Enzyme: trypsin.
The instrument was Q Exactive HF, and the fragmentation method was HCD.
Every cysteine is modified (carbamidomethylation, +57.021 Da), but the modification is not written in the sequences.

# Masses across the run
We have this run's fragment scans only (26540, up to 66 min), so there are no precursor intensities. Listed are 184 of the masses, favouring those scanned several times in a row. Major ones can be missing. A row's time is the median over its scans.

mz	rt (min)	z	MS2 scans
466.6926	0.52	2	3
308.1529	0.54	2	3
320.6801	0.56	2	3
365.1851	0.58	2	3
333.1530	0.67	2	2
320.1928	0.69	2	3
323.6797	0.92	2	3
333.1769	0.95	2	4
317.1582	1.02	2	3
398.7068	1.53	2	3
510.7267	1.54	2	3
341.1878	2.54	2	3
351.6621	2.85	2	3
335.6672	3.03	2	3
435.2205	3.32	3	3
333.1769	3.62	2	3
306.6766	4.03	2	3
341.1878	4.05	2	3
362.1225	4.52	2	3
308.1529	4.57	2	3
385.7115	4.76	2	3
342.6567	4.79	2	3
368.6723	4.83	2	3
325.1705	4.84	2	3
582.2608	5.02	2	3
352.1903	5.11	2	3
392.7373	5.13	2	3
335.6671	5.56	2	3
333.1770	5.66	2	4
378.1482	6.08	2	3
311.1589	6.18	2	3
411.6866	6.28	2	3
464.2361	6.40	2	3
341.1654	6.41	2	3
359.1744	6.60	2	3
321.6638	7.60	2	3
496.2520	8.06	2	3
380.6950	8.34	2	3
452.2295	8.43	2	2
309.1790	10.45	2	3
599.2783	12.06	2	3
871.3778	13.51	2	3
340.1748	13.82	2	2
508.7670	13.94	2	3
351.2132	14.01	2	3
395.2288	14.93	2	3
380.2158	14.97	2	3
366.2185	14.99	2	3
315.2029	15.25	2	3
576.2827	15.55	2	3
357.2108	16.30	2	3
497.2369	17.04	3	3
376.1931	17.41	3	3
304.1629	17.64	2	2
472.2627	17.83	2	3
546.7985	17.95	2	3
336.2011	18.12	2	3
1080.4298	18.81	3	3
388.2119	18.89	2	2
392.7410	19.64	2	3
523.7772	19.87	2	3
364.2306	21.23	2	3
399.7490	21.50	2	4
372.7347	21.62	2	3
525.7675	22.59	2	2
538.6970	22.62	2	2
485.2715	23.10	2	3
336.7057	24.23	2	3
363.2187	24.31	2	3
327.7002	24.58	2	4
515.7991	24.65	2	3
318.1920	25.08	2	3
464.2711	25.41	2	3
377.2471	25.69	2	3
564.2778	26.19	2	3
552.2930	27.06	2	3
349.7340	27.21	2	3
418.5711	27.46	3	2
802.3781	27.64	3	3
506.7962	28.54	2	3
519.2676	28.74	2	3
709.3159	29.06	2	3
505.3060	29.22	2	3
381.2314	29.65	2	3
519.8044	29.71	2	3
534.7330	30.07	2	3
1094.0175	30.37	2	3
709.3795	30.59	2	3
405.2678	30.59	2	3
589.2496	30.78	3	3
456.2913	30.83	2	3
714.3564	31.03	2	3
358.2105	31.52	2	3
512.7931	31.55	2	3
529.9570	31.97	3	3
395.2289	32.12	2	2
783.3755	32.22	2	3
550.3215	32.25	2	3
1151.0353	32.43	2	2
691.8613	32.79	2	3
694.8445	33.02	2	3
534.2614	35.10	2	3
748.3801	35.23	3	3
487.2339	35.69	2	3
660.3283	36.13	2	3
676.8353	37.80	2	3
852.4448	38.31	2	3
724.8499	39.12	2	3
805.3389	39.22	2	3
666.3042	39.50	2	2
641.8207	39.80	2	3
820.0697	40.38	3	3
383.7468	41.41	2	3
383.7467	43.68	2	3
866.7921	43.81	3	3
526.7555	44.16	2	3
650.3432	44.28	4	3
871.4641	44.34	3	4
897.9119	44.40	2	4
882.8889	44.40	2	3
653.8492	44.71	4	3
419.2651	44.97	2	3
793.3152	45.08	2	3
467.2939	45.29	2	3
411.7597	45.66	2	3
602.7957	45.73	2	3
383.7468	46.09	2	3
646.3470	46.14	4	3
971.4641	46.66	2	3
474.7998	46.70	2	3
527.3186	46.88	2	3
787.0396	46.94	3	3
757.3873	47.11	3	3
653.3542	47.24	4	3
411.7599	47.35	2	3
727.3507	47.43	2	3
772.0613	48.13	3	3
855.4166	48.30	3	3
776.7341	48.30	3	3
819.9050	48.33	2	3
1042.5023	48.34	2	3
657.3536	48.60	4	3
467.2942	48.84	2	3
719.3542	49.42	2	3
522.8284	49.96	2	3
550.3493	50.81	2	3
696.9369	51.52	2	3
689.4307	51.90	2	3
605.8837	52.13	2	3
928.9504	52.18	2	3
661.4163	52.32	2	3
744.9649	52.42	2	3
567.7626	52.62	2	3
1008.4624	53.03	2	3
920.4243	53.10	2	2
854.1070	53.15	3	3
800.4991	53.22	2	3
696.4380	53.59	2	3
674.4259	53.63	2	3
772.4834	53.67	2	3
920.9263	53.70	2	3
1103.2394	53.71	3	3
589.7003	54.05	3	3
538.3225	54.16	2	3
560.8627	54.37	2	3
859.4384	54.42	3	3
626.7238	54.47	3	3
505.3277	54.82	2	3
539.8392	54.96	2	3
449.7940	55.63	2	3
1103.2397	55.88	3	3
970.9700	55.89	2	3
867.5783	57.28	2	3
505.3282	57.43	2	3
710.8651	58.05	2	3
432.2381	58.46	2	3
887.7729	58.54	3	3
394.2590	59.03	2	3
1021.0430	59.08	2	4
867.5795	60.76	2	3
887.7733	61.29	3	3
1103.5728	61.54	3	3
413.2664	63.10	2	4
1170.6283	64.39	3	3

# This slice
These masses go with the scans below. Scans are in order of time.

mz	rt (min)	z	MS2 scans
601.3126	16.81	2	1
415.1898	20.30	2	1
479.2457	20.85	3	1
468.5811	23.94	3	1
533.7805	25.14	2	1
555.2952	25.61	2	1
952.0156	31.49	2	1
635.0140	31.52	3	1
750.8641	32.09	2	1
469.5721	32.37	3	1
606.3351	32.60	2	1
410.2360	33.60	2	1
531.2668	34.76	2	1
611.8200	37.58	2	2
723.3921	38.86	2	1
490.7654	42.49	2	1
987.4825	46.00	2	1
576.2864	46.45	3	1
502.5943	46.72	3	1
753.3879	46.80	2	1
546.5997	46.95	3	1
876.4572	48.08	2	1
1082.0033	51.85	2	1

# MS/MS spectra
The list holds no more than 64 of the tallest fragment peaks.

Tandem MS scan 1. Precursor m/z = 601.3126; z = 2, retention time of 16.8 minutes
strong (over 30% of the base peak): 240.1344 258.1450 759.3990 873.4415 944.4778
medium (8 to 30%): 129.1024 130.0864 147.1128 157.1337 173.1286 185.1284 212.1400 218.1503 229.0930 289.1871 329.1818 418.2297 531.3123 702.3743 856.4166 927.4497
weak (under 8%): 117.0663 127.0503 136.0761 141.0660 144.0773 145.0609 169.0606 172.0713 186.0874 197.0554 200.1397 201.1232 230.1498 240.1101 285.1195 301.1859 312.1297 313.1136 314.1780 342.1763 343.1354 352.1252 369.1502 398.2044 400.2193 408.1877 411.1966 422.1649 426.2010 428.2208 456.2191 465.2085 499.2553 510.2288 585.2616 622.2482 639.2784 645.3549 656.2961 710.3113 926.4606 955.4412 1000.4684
Putative peptide: GSIANGGNIEAAK 99%
Peak annotations: 240.1344 is b3-H2O | 873.4415 is y9 | 944.4778 is y10 | 759.3990 is y8 | 258.1450 is b3 | 289.1871 is y3 | 418.2297 is y4 | 147.1128 is y1 | 927.4497 is y10-NH3 | 218.1503 is y2 | 702.3743 is y7 | 129.1024 is y1-H2O | 856.4166 is y9-NH3 | 329.1818 is b4 | 185.1284 is int. IA | 157.1337 is int. IA-CO | 130.0864 is y1-NH3 | 531.3123 is y5 | 229.0930 is int. NGG | 301.1859 is a4 | 145.0609 is b2 | 127.0503 is b2-H2O | 186.0874 is int. AN | 230.1498 is a3 | 117.0663 is a2 | 343.1354 is int. NGGN | 201.1232 is y2-NH3 | 645.3549 is y6 | 926.4606 is y10-H2O | 400.2193 is y4-H2O | 200.1397 is y2-H2O | 314.1780 is y6-H2O++ | 342.1763 is int. GGNI | 144.0773 is int. NG-CO | 172.0713 is int. NG | 428.2208 is y9-H2O++ | 426.2010 is b5-NH3

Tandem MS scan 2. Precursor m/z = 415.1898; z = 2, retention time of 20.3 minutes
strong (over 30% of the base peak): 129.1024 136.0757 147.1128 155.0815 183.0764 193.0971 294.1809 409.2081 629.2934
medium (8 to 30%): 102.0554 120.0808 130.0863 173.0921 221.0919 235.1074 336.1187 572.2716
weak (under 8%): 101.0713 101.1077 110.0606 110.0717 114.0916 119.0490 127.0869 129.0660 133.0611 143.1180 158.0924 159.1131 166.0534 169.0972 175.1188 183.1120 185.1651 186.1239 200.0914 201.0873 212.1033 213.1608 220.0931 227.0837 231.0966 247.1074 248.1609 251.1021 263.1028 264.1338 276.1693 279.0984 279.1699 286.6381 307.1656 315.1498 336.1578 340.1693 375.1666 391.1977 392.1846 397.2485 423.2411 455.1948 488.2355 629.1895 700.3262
Putative peptide: EAGYDFK 99%
Peak annotations: 136.0757 is immonium Y | 294.1809 is y2 | 193.0971 is int. GY-CO | 147.1128 is y1 | 183.0764 is b2-H2O | 129.1024 is y1-H2O | 629.2934 is y5 | 409.2081 is y3 | 336.1187 is int. GYD | 173.0921 is a2 | 130.0863 is y1-NH3 | 102.0554 is a1 | 120.0808 is immonium F | 221.0919 is int. GY | 235.1074 is int. DF-CO | 572.2716 is y4 | 276.1693 is y2-H2O | 279.0984 is int. YD | 286.6381 is y4++ | 129.0660 is int. AG | 700.3262 is y6 | 391.1977 is y3-H2O | 101.0713 is int. AG-CO | 201.0873 is b2 | 263.1028 is int. DF | 101.1077 is immonium K | 315.1498 is y5++ | 392.1846 is y3-NH3 | 251.1021 is int. YD-CO

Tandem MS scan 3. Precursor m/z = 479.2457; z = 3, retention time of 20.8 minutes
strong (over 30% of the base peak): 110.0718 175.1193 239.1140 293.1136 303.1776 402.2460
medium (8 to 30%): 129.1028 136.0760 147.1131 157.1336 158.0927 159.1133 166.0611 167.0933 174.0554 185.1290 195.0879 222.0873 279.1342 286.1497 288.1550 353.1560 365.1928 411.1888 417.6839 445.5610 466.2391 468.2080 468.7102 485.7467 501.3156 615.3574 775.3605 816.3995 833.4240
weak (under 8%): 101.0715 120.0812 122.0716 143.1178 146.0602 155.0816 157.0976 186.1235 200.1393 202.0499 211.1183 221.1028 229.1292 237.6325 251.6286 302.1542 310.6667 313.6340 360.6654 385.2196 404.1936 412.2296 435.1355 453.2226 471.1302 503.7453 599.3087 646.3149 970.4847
Putative peptide: THNLHW(diox)NVVGAR 90%
Peak annotations: 110.0718 is immonium H | 402.2460 is y4 | 303.1776 is y3 | 239.1140 is b2 | 175.1193 is y1 | 615.3574 is y6 | 833.4240 is y7 | 468.7102 is b7++ M+1 | 468.2080 is b7++ | 501.3156 is y5 | 485.7467 is y8++ | 353.1560 is b3 | 411.1888 is b6++ | 158.0927 is y1-NH3 | 445.5610 is y11+++ | 816.3995 is y7-NH3 | 466.2391 is b4 | 129.1028 is int. VG-CO | 365.1928 is int. HNL | 286.1497 is y3-NH3 | 221.1028 is b2-H2O | 970.4847 is y8 | 229.1292 is y2-NH3 | 211.1183 is a2 | 599.3087 is y10++ | 157.0976 is int. VG | 302.1542 is b5++ | 385.2196 is y4-NH3

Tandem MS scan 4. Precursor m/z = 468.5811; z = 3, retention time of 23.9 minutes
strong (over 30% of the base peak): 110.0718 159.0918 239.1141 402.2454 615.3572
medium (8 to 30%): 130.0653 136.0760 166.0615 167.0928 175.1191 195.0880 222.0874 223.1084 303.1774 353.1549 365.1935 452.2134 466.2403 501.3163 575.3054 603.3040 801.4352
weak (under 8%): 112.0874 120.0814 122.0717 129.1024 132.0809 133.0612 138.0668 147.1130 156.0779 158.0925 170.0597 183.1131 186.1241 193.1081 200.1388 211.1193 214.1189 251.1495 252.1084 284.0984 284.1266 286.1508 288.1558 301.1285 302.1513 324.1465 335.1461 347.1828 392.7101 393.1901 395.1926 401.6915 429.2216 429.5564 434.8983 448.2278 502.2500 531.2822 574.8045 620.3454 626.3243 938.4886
Relative to scan 3, the neutral mass is about 31.99 Da lighter. Shared peaks include that scan's b3, b4, b5++, y1, y3, y4, y5 and y6. Shifted by that mass, divided by the ion's charge: that scan's b6++ to 395.1926, b7++ to 452.2134, y7 to 801.4352, y8 to 938.4886, y11+++ to 434.8983.
Putative peptide: THNLHWNVVGAR 99%
Peak annotations: 159.0918 is immonium W | 110.0718 is immonium H | 615.3572 is y6 | 402.2454 is y4 | 239.1141 is b2 | 801.4352 is y7 | 175.1191 is y1 | 303.1774 is y3 | 501.3163 is y5 | 353.1549 is b3 | 466.2403 is b4 | 452.2134 is b7++ | 365.1935 is int. HNL | 603.3040 is b5 | 575.3054 is a5 | 158.0925 is y1-NH3 | 286.1508 is y3-NH3 | 502.2500 is int. HNLH | 434.8983 is y11+++ | 252.1084 is int. HN | 251.1495 is int. LH | 301.1285 is int. WN | 938.4886 is y8 | 211.1193 is a2 | 214.1189 is int. NV | 324.1465 is int. HW | 302.1513 is b5++ | 574.8045 is y10-NH3++ | 335.1461 is b3-H2O | 112.0874 is immonium R-NH3 | 392.7101 is y7-NH3++ | 395.1926 is b6++ | 186.1241 is int. NV-CO | 448.2278 is b4-H2O

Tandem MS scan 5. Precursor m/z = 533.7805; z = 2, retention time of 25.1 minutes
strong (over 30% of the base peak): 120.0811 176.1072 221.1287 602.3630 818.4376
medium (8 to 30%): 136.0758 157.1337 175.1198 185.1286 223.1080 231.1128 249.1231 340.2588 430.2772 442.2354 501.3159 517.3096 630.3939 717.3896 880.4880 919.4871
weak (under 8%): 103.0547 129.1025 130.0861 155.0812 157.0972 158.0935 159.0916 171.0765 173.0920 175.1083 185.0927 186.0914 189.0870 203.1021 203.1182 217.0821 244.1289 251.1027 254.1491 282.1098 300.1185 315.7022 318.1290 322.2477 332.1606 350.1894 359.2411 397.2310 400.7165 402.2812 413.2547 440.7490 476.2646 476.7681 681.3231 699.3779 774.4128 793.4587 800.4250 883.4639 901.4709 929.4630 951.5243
Putative peptide: FTTDTAAALR 99%
Peak annotations: 120.0811 is immonium F | 818.4376 is y8 | 221.1287 is a2 | 602.3630 is y6 | 717.3896 is y7 | 175.1198 is y1 | 157.1337 is int. AL-CO | 501.3159 is y5 | 430.2772 is y4 | 919.4871 is y9 | 231.1128 is b2-H2O | 249.1231 is b2 | 185.1286 is int. AL | 359.2411 is y3 | 217.0821 is int. TD | 800.4250 is y8-H2O | 332.1606 is b3-H2O | 185.0927 is int. TT-H2O | 400.7165 is y8-H2O++ | 318.1290 is int. TTD | 158.0935 is y1-NH3 | 300.1185 is int. TTD-H2O | 173.0920 is int. TA | 901.4709 is y9-H2O | 189.0870 is int. TD-CO | 175.1083 is int. TT-CO | 244.1289 is int. TAA | 203.1021 is int. TT | 350.1894 is y7-H2O++ | 155.0812 is int. TA-H2O | 699.3779 is y7-H2O | 413.2547 is y4-NH3

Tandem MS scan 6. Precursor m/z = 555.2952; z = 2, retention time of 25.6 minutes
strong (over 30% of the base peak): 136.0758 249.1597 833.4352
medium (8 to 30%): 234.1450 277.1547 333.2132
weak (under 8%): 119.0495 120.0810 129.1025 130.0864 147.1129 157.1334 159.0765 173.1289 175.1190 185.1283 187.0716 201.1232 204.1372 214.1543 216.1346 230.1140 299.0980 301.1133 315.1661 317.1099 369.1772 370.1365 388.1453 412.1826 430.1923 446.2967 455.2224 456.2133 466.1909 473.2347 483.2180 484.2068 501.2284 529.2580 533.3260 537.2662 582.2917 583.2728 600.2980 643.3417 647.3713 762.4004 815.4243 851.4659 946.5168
Putative peptide: YLADNSLVSK 99%
Peak annotations: 136.0758 is immonium Y | 249.1597 is a2 | 833.4352 is y8 | 277.1547 is b2 | 234.1450 is y2 | 333.2132 is y3 | 762.4004 is y7 | 946.5168 is y9 | 647.3713 is y6 | 129.1025 is y1-H2O | 147.1129 is y1 | 388.1453 is int. ADNS | 315.1661 is int. NSL | 815.4243 is y8-H2O | 430.1923 is int. DNSL | 216.1346 is y2-H2O | 130.0864 is y1-NH3 | 157.1334 is int. LA-CO | 533.3260 is y5 | 317.1099 is int. DNS | 446.2967 is y4 | 173.1289 is int. SL-CO | 185.1283 is int. LA | 201.1232 is int. SL | 299.0980 is int. DNS-H2O | 159.0765 is int. AD-CO | 301.1133 is int. ADN | 187.0716 is int. AD

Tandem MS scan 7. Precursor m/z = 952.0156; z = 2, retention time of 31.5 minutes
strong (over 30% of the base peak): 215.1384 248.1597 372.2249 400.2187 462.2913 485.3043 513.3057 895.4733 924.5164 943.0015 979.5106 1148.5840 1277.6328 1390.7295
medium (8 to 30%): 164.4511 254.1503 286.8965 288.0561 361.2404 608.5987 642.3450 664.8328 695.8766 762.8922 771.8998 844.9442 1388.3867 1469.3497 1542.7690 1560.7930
Putative peptide: ITGAGLIESHPHDITITK 99%
Peak annotations: 924.5164 is y8 | 248.1597 is y2 | 943.0015 is prec-H2O++ | 513.3057 is b6 | 1277.6328 is y11 | 1390.7295 is y12 | 400.2187 is b5 | 1148.5840 is y10 | 895.4733 is y17++ | 485.3043 is a6 | 215.1384 is b2 | 372.2249 is a5 | 462.2913 is y4 | 979.5106 is b10 | 844.9442 is y16++ | 361.2404 is y3 | 664.8328 is b13++ | 1542.7690 is b15 | 771.8998 is b15++ | 695.8766 is y12++ | 254.1503 is b3-H2O | 762.8922 is b15-H2O++

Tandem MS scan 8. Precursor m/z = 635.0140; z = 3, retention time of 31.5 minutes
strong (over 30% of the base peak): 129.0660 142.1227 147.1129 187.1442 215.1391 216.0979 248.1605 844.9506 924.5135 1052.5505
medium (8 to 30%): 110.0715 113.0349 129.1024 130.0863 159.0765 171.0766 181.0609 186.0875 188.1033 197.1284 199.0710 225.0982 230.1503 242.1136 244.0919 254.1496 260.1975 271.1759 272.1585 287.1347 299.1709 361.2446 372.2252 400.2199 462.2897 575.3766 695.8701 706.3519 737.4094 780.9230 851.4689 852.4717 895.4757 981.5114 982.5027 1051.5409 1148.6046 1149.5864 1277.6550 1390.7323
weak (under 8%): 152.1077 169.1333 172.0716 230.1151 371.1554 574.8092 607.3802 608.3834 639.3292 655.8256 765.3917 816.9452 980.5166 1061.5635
The same neutral mass as scan 7, in a different charge state and at about the same time. Recurring here: scan 7's y4, y8, y10, y11, y12, y12++, y16++ and y17++.
Putative peptide: ITGAGLIESHPHDITITK 99%
Peak annotations: 187.1442 is a2 | 215.1391 is b2 | 924.5135 is y8 | 147.1129 is y1 | 844.9506 is y16++ | 248.1605 is y2 | 129.0660 is int. GA | 361.2446 is y3 | 895.4757 is y17++ | 254.1496 is b3-H2O | 695.8701 is y12++ | 287.1347 is int. TGAG | 780.9230 is y14++ | 129.1024 is y1-H2O | 130.0863 is y1-NH3 | 299.1709 is int. GAGL | 159.0765 is int. TG | 186.0875 is int. GAG | 1277.6550 is y11 | 197.1284 is b2-H2O | 1148.6046 is y10 | 110.0715 is immonium H | 400.2199 is b5 | 372.2252 is a5 | 230.1503 is y2-H2O | 575.3766 is y5 | 272.1585 is b3 | 462.2897 is y4 | 1390.7323 is y12 | 225.0982 is int. SH | 639.3292 is y11++ | 230.1151 is int. TGA | 655.8256 is b13-H2O++ | 574.8092 is y10++

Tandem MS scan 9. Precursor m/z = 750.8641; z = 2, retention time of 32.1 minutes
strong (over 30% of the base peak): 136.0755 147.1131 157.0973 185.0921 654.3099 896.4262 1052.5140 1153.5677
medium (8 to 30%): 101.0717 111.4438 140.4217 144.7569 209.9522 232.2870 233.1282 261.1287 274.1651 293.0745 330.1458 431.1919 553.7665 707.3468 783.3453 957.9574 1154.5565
Putative peptide: SPYTGVIETYNEK 99%
Peak annotations: 136.0755 is immonium Y | 157.0973 is a2 | 185.0921 is b2 | 1052.5140 is y9 | 1153.5677 is y10 | 147.1131 is y1 | 896.4262 is y7 | 654.3099 is y5 | 330.1458 is b3-H2O | 431.1919 is b4-H2O | 783.3453 is y6 | 707.3468 is y12++

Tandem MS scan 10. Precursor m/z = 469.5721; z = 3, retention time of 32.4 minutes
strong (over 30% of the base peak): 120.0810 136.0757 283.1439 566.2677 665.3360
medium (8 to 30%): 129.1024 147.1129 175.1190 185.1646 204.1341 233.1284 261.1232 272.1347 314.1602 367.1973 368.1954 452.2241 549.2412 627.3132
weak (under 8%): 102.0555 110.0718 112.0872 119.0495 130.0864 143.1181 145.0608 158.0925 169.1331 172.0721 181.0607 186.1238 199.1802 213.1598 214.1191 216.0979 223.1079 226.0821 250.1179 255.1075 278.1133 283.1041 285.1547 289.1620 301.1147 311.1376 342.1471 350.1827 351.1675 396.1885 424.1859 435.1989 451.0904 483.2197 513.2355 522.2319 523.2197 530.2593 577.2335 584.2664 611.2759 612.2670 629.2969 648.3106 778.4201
Putative peptide: ENGISGALVNYNR 99%
Peak annotations: 136.0757 is immonium Y | 566.2677 is y4 | 665.3360 is y5 | 452.2241 is y3 | 175.1190 is y1 | 549.2412 is y4-NH3 | 272.1347 is y2-NH3 | 185.1646 is int. LV-CO | 289.1620 is y2 | 216.0979 is a2 | 611.2759 is b7-H2O | 278.1133 is int. NY | 283.1041 is b3-H2O | 301.1147 is b3 | 226.0821 is b2-H2O | 778.4201 is y6 | 612.2670 is b7-NH3 | 250.1179 is int. NY-CO | 396.1885 is b4-H2O | 648.3106 is y5-NH3 | 172.0721 is int. NG | 145.0608 is int. SG | 102.0555 is a1 | 483.2197 is b5-H2O | 158.0925 is y1-NH3 | 213.1598 is int. LV | 214.1191 is int. VN | 186.1238 is int. VN-CO | 435.1989 is y3-NH3 | 112.0872 is immonium R-NH3 | 285.1547 is int. NGI

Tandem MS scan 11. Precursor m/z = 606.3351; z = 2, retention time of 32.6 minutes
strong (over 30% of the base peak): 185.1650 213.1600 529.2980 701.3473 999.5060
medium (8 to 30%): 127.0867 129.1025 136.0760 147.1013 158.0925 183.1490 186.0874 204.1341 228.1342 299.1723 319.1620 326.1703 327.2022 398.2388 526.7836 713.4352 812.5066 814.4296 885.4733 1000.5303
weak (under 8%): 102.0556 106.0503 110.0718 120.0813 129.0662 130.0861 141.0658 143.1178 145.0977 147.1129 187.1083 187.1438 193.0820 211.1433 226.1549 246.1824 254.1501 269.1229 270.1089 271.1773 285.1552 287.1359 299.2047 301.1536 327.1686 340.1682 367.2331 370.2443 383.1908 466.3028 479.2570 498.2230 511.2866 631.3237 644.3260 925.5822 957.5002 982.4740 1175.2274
Putative peptide: VINALGDPIDGK 99%
Peak annotations: 185.1650 is a2 | 529.2980 is y5 | 701.3473 is y7 | 999.5060 is y10 | 213.1600 is b2 | 327.2022 is b3 | 319.1620 is y3 | 186.0874 is int. NA | 299.1723 is int. INA | 814.4296 is y8 | 158.0925 is int. NA-CO | 398.2388 is b4 | 129.1025 is y1-H2O | 204.1341 is y2 | 326.1703 is int. DPI | 885.4733 is y9 | 228.1342 is int. IN | 183.1490 is int. PI-CO | 511.2866 is y5-H2O | 147.1129 is y1 | 130.0861 is y1-NH3 | 644.3260 is y6 | 270.1089 is int. GDP | 370.2443 is a4 | 299.2047 is a3 | 383.1908 is int. LGDP | 211.1433 is int. PI | 187.1083 is y2-NH3 | 301.1536 is y3-H2O

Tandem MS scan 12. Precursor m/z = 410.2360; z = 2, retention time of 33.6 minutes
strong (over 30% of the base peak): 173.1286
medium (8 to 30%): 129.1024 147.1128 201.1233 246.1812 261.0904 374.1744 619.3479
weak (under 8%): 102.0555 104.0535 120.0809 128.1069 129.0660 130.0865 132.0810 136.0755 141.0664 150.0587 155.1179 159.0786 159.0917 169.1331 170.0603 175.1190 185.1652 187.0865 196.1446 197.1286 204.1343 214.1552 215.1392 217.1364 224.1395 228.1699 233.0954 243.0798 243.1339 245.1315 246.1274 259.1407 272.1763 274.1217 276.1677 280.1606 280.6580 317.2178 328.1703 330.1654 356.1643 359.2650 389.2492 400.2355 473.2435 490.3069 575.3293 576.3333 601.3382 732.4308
Putative peptide: SLEMLVK 99%
Peak annotations: 173.1286 is a2 | 619.3479 is y5 | 261.0904 is int. EM | 201.1233 is b2 | 147.1128 is y1 | 246.1812 is y2 | 374.1744 is int. LEM | 129.1024 is y1-H2O | 130.0865 is y1-NH3 | 490.3069 is y4 | 233.0954 is int. EM-CO | 601.3382 is y5-H2O | 356.1643 is int. LEM-H2O | 359.2650 is y3 | 245.1315 is int. ML | 243.1339 is int. LE | 330.1654 is b3 | 217.1364 is int. ML-CO | 732.4308 is y6 | 102.0555 is immonium E | 215.1392 is int. LE-CO | 228.1699 is y2-H2O | 104.0535 is immonium M | 473.2435 is int. EMLV | 243.0798 is int. EM-H2O

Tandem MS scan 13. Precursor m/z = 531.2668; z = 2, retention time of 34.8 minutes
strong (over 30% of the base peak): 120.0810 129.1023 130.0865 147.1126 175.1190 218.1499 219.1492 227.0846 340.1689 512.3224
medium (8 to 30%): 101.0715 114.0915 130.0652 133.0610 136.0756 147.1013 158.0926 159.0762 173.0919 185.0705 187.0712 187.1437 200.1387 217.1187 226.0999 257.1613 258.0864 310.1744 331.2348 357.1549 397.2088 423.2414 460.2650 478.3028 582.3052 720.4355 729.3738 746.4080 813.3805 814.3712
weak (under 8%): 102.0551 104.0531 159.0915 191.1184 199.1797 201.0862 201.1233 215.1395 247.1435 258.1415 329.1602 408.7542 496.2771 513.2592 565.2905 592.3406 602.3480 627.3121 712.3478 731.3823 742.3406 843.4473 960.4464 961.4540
Putative peptide: VFADMVSYK at M+2 99%
Peak annotations: 120.0810 is immonium F | 147.1126 is y1 | 219.1492 is a2 | 129.1023 is y1-H2O | 130.0865 is y1-NH3 | 813.3805 is y7 | 397.2088 is y3 | 136.0756 is immonium Y | 310.1744 is y2 | 742.3406 is y6 | 627.3121 is y5 | 961.4540 is y8 M+1 | 247.1435 is b2 | 104.0531 is immonium M | 496.2771 is y4 | 960.4464 is y8

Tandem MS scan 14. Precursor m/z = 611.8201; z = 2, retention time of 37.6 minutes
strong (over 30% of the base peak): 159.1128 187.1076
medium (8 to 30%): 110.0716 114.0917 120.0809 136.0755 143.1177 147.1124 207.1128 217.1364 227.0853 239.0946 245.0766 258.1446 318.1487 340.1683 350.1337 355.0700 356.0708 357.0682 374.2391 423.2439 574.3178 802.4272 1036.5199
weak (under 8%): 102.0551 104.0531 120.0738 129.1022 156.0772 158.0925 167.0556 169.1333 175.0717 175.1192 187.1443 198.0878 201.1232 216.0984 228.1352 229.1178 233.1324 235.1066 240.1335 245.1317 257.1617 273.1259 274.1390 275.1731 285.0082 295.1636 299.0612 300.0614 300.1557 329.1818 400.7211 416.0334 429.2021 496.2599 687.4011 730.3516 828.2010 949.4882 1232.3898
Putative peptide: SVSFDIAEVQK 99%
Peak annotations: 159.1128 is a2 | 187.1076 is b2 | 207.1128 is int. SF-CO | 120.0809 is immonium F | 802.4272 is y7 | 1036.5199 is y9 | 258.1446 is y2-NH3 | 147.1124 is y1 | 574.3178 is y5 | 350.1337 is int. SFD | 374.2391 is y3 | 275.1731 is y2 | 687.4011 is y6 | 235.1066 is int. SF | 201.1232 is int. DI-CO | 274.1390 is b3 | 949.4882 is y8 | 129.1022 is y1-H2O | 102.0551 is immonium E | 257.1617 is y2-H2O | 300.1557 is int. DIA | 229.1178 is int. DI | 228.1352 is int. VQ

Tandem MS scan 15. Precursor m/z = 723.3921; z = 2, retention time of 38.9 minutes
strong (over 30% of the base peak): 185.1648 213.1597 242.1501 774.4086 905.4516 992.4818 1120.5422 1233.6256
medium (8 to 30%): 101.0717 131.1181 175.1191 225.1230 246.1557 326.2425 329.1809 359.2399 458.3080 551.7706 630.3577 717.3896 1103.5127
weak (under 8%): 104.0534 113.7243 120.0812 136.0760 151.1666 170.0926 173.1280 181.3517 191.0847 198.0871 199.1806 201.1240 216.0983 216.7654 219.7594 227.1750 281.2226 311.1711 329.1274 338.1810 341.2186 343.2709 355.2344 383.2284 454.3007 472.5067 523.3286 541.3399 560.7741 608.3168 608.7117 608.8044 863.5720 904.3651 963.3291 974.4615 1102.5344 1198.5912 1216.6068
Putative peptide: VILQSMGSGDVLAR 99%
Peak annotations: 992.4818 is y10 | 213.1597 is b2 | 185.1648 is a2 | 774.4086 is y8 | 905.4516 is y9 | 242.1501 is int. LQ | 1120.5422 is y11 | 1233.6256 is y12 | 458.3080 is y4 | 175.1191 is y1 | 1103.5127 is y11-NH3 | 717.3896 is y7 | 551.7706 is y11-H2O++ | 630.3577 is y6 | 329.1809 is int. LQS | 101.0717 is immonium Q | 326.2425 is b3 | 246.1557 is y2 | 359.2399 is y3 | 216.0983 is int. QS | 311.1711 is int. LQS-H2O | 104.0534 is immonium M | 227.1750 is int. IL | 355.2344 is int. ILQ | 454.3007 is b4 | 198.0871 is int. QS-H2O | 608.8044 is y12-NH3++ | 1102.5344 is y11-H2O | 199.1806 is int. IL-CO | 523.3286 is b5-H2O | 560.7741 is y11++ | 608.3168 is y12-H2O++ | 1216.6068 is y12-NH3 | 541.3399 is b5

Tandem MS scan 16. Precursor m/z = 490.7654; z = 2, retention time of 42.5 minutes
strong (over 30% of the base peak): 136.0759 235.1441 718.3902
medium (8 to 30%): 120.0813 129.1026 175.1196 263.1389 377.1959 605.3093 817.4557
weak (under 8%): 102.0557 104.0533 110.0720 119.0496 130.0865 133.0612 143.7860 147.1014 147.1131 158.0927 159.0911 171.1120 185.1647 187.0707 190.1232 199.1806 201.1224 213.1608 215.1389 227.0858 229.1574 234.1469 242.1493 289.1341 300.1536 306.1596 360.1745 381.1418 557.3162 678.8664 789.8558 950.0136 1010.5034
Putative peptide: YVLLDAMR 99%
Peak annotations: 136.0759 is immonium Y | 235.1441 is a2 | 718.3902 is y6 | 605.3093 is y5 | 263.1389 is b2 | 377.1959 is y3 | 175.1196 is y1 | 817.4557 is y7 | 213.1608 is int. VL | 289.1341 is y2-NH3 | 158.0927 is y1-NH3 | 185.1647 is int. VL-CO | 104.0533 is immonium M | 360.1745 is y3-NH3 | 187.0707 is int. DA | 300.1536 is int. LDA | 306.1596 is y2

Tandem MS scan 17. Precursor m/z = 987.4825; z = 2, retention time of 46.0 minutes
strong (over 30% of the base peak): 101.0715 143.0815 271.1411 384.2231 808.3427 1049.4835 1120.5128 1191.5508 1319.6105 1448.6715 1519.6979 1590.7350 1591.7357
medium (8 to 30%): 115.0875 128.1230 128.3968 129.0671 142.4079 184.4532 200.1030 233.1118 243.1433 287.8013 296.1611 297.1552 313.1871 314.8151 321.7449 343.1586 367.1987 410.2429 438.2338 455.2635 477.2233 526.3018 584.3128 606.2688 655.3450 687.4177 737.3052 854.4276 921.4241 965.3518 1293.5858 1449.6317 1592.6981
Putative peptide: AAQIAAEQAAQIAMENGMR 99%
Peak annotations: 271.1411 is b3 | 101.0715 is immonium Q | 1120.5128 is y10 | 1191.5508 is y11 | 1519.6979 is y14 | 1591.7357 is y15 M+1 | 1590.7350 is y15 | 1448.6715 is y13 | 384.2231 is b4 | 808.3427 is y7 | 1319.6105 is y12 | 1049.4835 is y9 | 143.0815 is b2 | 921.4241 is y8 | 115.0875 is a2 | 200.1030 is int. AQ | 737.3052 is y6 | 477.2233 is y4 | 455.2635 is b5 | 606.2688 is y5 | 367.1987 is b4-NH3 | 313.1871 is int. AQI | 526.3018 is b6 | 655.3450 is b7 | 438.2338 is b5-NH3 | 854.4276 is b9 | 243.1433 is a3

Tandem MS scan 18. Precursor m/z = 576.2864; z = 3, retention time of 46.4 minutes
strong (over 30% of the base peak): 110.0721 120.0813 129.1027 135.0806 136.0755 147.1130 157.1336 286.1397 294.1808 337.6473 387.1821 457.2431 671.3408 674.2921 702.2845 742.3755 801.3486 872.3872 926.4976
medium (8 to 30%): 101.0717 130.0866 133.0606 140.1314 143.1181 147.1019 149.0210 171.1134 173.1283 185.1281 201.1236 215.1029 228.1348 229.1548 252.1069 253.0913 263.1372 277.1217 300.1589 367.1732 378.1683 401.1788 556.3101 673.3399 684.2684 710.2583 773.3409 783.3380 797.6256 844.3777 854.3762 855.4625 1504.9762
Putative peptide: TGAHDGYVALADVYFK 99%
Peak annotations: 742.3755 is y6 | 702.2845 is b7 | 872.3872 is b9 | 801.3486 is b8 | 136.0755 is immonium Y | 294.1808 is y2 | 157.1336 is int. AL-CO | 457.2431 is y3 | 129.1027 is y1-H2O | 147.1130 is y1 | 120.0813 is immonium F | 926.4976 is y8 | 674.2921 is a7 | 286.1397 is int. ADV | 671.3408 is y5 | 110.0721 is immonium H | 556.3101 is y4 | 185.1281 is int. AL | 855.4625 is y7 | 143.1181 is int. VA-CO | 684.2684 is b7-H2O | 263.1372 is int. YV | 130.0866 is y1-NH3 | 367.1732 is b4 | 253.0913 is int. HD | 854.3762 is b9-H2O | 171.1134 is int. VA | 378.1683 is int. DVY | 401.1788 is b8++ | 215.1029 is int. DV | 783.3380 is b8-H2O

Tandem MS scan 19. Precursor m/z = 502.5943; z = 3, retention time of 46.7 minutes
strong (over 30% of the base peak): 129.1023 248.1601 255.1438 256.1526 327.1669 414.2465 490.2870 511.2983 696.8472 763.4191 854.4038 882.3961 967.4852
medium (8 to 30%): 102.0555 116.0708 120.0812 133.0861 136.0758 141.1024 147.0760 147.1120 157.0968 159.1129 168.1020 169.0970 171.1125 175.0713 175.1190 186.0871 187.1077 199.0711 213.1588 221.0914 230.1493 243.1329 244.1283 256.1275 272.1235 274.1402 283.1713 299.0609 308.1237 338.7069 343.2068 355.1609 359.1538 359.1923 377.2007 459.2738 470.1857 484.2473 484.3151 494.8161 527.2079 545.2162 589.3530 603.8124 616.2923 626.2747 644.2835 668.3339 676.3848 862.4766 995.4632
Putative peptide: ESGVDGVVSSVLETK 99%
Peak annotations: 763.4191 is y7 | 248.1601 is y2 | 129.1023 is y1-H2O | 490.2870 is y4 | 676.3848 is y6 | 359.1923 is y3-H2O | 272.1235 is int. GVD | 256.1275 is int. VSS-H2O | 589.3530 is y5 | 644.2835 is b7 | 199.0711 is b2-H2O | 862.4766 is y8 | 377.2007 is y3 | 626.2747 is b7-H2O | 355.1609 is b4-H2O | 545.2162 is b6 | 102.0555 is a1 | 147.1120 is y1 | 274.1402 is int. VSS | 527.2079 is b6-H2O | 359.1538 is int. SGVD | 244.1283 is int. SGV | 616.2923 is a7 | 470.1857 is b5-H2O | 230.1493 is y2-H2O | 116.0708 is y2-NH3++

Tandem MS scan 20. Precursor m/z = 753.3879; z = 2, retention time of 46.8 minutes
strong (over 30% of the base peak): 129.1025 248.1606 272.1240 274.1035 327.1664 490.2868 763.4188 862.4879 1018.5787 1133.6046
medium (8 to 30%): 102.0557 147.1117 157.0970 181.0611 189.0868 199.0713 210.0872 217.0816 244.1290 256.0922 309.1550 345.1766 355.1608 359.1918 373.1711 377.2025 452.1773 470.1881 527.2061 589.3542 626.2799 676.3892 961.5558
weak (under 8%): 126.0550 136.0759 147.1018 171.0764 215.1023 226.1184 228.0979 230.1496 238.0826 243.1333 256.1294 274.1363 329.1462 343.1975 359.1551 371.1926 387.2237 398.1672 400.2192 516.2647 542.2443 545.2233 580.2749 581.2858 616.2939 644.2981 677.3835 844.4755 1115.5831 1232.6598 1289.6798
Same neutral mass as scan 19, in a different charge state and at about the same time. Shared peaks include that scan's y1, y2, y3, y4, y5, y6, y7 and y8.
Putative peptide: ESGVDGVVSSVLETK 99%
Peak annotations: 862.4879 is y8 | 1133.6046 is y11 | 763.4188 is y7 | 129.1025 is y1-H2O | 1018.5787 is y10 | 274.1035 is b3 | 272.1240 is int. GVD | 248.1606 is y2 | 490.2868 is y4 | 355.1608 is b4-H2O | 256.0922 is b3-H2O | 345.1766 is a4 | 199.0713 is b2-H2O | 377.2025 is y3 | 527.2061 is b6-H2O | 676.3892 is y6 | 359.1918 is y3-H2O | 961.5558 is y9 | 157.0970 is int. GV | 626.2799 is b7-H2O | 189.0868 is a2 | 470.1881 is b5-H2O | 244.1290 is int. SGV | 217.0816 is b2 | 147.1117 is y1 | 373.1711 is b4 | 102.0557 is a1 | 589.3542 is y5 | 371.1926 is int. VDGV | 230.1496 is y2-H2O | 844.4755 is y8-H2O | 545.2233 is b6 | 243.1333 is int. LE | 215.1023 is int. VD | 387.2237 is int. SSVL | 226.1184 is int. SGV-H2O | 329.1462 is int. GVDG | 359.1551 is int. SGVD | 343.1975 is int. GVVS

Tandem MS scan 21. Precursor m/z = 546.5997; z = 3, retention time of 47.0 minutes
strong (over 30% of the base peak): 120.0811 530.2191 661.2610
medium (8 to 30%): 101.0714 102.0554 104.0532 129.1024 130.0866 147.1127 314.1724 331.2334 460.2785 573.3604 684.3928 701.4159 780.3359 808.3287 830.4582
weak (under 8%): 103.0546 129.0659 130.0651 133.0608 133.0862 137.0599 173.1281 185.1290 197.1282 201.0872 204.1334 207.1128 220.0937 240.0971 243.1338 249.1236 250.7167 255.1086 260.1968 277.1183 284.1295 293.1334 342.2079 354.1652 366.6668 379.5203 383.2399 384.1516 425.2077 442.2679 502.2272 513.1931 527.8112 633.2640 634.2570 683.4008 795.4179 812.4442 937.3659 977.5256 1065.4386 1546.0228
Putative peptide: DREEMFEQLEALK 99%
Peak annotations: 120.0811 is immonium F | 661.2610 is b5 | 530.2191 is b4 | 102.0554 is immonium E | 808.3287 is b6 | 104.0532 is immonium M | 147.1127 is y1 | 701.4159 is y6 | 573.3604 is y5 | 830.4582 is y7 | 331.2334 is y3 | 129.1024 is y1-H2O | 684.3928 is y6-NH3 | 130.0866 is y1-NH3 | 780.3359 is a6 | 460.2785 is y4 | 314.1724 is int. LEA | 101.0714 is immonium Q | 633.2640 is a5 | 937.3659 is b7 | 260.1968 is y2 | 502.2272 is a4 | 243.1338 is int. LE | 277.1183 is int. FE | 255.1086 is b2-NH3 | 201.0872 is int. EA | 249.1236 is int. FE-CO | 1065.4386 is b8 | 342.2079 is y6-H2O++ | 513.1931 is b4-NH3 | 812.4442 is y7-H2O | 683.4008 is y6-H2O | 977.5256 is y8 | 185.1290 is int. AL | 442.2679 is y4-H2O | 384.1516 is b3-NH3

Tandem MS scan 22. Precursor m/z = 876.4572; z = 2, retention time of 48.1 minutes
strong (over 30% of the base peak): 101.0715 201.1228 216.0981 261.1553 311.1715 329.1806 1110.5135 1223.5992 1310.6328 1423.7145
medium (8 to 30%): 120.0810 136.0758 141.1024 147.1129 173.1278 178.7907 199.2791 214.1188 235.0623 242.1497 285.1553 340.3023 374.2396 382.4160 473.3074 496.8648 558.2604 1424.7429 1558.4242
Putative peptide: ISQLSIDEYTEVLNK 99%
Peak annotations: 101.0715 is immonium Q | 1310.6328 is y11 | 311.1715 is b3-H2O | 1110.5135 is y9 | 216.0981 is int. SQ | 329.1806 is b3 | 1223.5992 is y10 | 1423.7145 is y12 | 201.1228 is b2 | 261.1553 is y2 | 473.3074 is y4 | 173.1278 is a2 | 136.0758 is immonium Y | 374.2396 is y3 | 147.1129 is y1 | 242.1497 is int. QL

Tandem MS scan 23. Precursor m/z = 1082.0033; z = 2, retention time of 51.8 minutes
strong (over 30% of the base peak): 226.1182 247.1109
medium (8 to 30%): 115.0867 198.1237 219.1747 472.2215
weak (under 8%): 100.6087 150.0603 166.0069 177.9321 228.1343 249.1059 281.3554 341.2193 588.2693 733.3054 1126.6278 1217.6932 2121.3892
Putative peptide: VQIFDTLMDLDDDGIPQPM 90%
Peak annotations: 247.1109 is y2 | 226.1182 is int. PQ | 472.2215 is y4 | 198.1237 is int. PQ-CO | 228.1343 is b2 | 341.2193 is b3 | 150.0603 is y1

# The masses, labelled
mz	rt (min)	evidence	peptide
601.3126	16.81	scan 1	GSIANGGNIEAAK
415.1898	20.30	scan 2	EAGYDFK
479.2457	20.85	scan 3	THNLHW(diox)NVVGAR
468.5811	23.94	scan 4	THNLHWNVVGAR
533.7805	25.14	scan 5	FTTDTAAALR
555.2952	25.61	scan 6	YLADNSLVSK
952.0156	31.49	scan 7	ITGAGLIESHPHDITITK
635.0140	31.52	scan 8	ITGAGLIESHPHDITITK
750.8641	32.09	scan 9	SPYTGVIETYNEK
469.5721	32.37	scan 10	ENGISGALVNYNR
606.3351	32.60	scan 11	VINALGDPIDGK
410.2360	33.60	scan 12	SLEMLVK
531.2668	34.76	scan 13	VFADMVSYK at M+2
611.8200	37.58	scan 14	SVSFDIAEVQK
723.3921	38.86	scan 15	VILQSMGSGDVLAR
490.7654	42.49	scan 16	YVLLDAMR
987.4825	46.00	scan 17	AAQIAAEQAAQIAMENGMR
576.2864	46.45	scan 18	TGAHDGYVALADVYFK
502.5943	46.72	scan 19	ESGVDGVVSSVLETK
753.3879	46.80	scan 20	ESGVDGVVSSVLETK
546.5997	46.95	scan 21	DREEMFEQLEALK
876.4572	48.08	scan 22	ISQLSIDEYTEVLNK
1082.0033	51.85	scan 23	VQIFDTLMDLDDDGIPQPM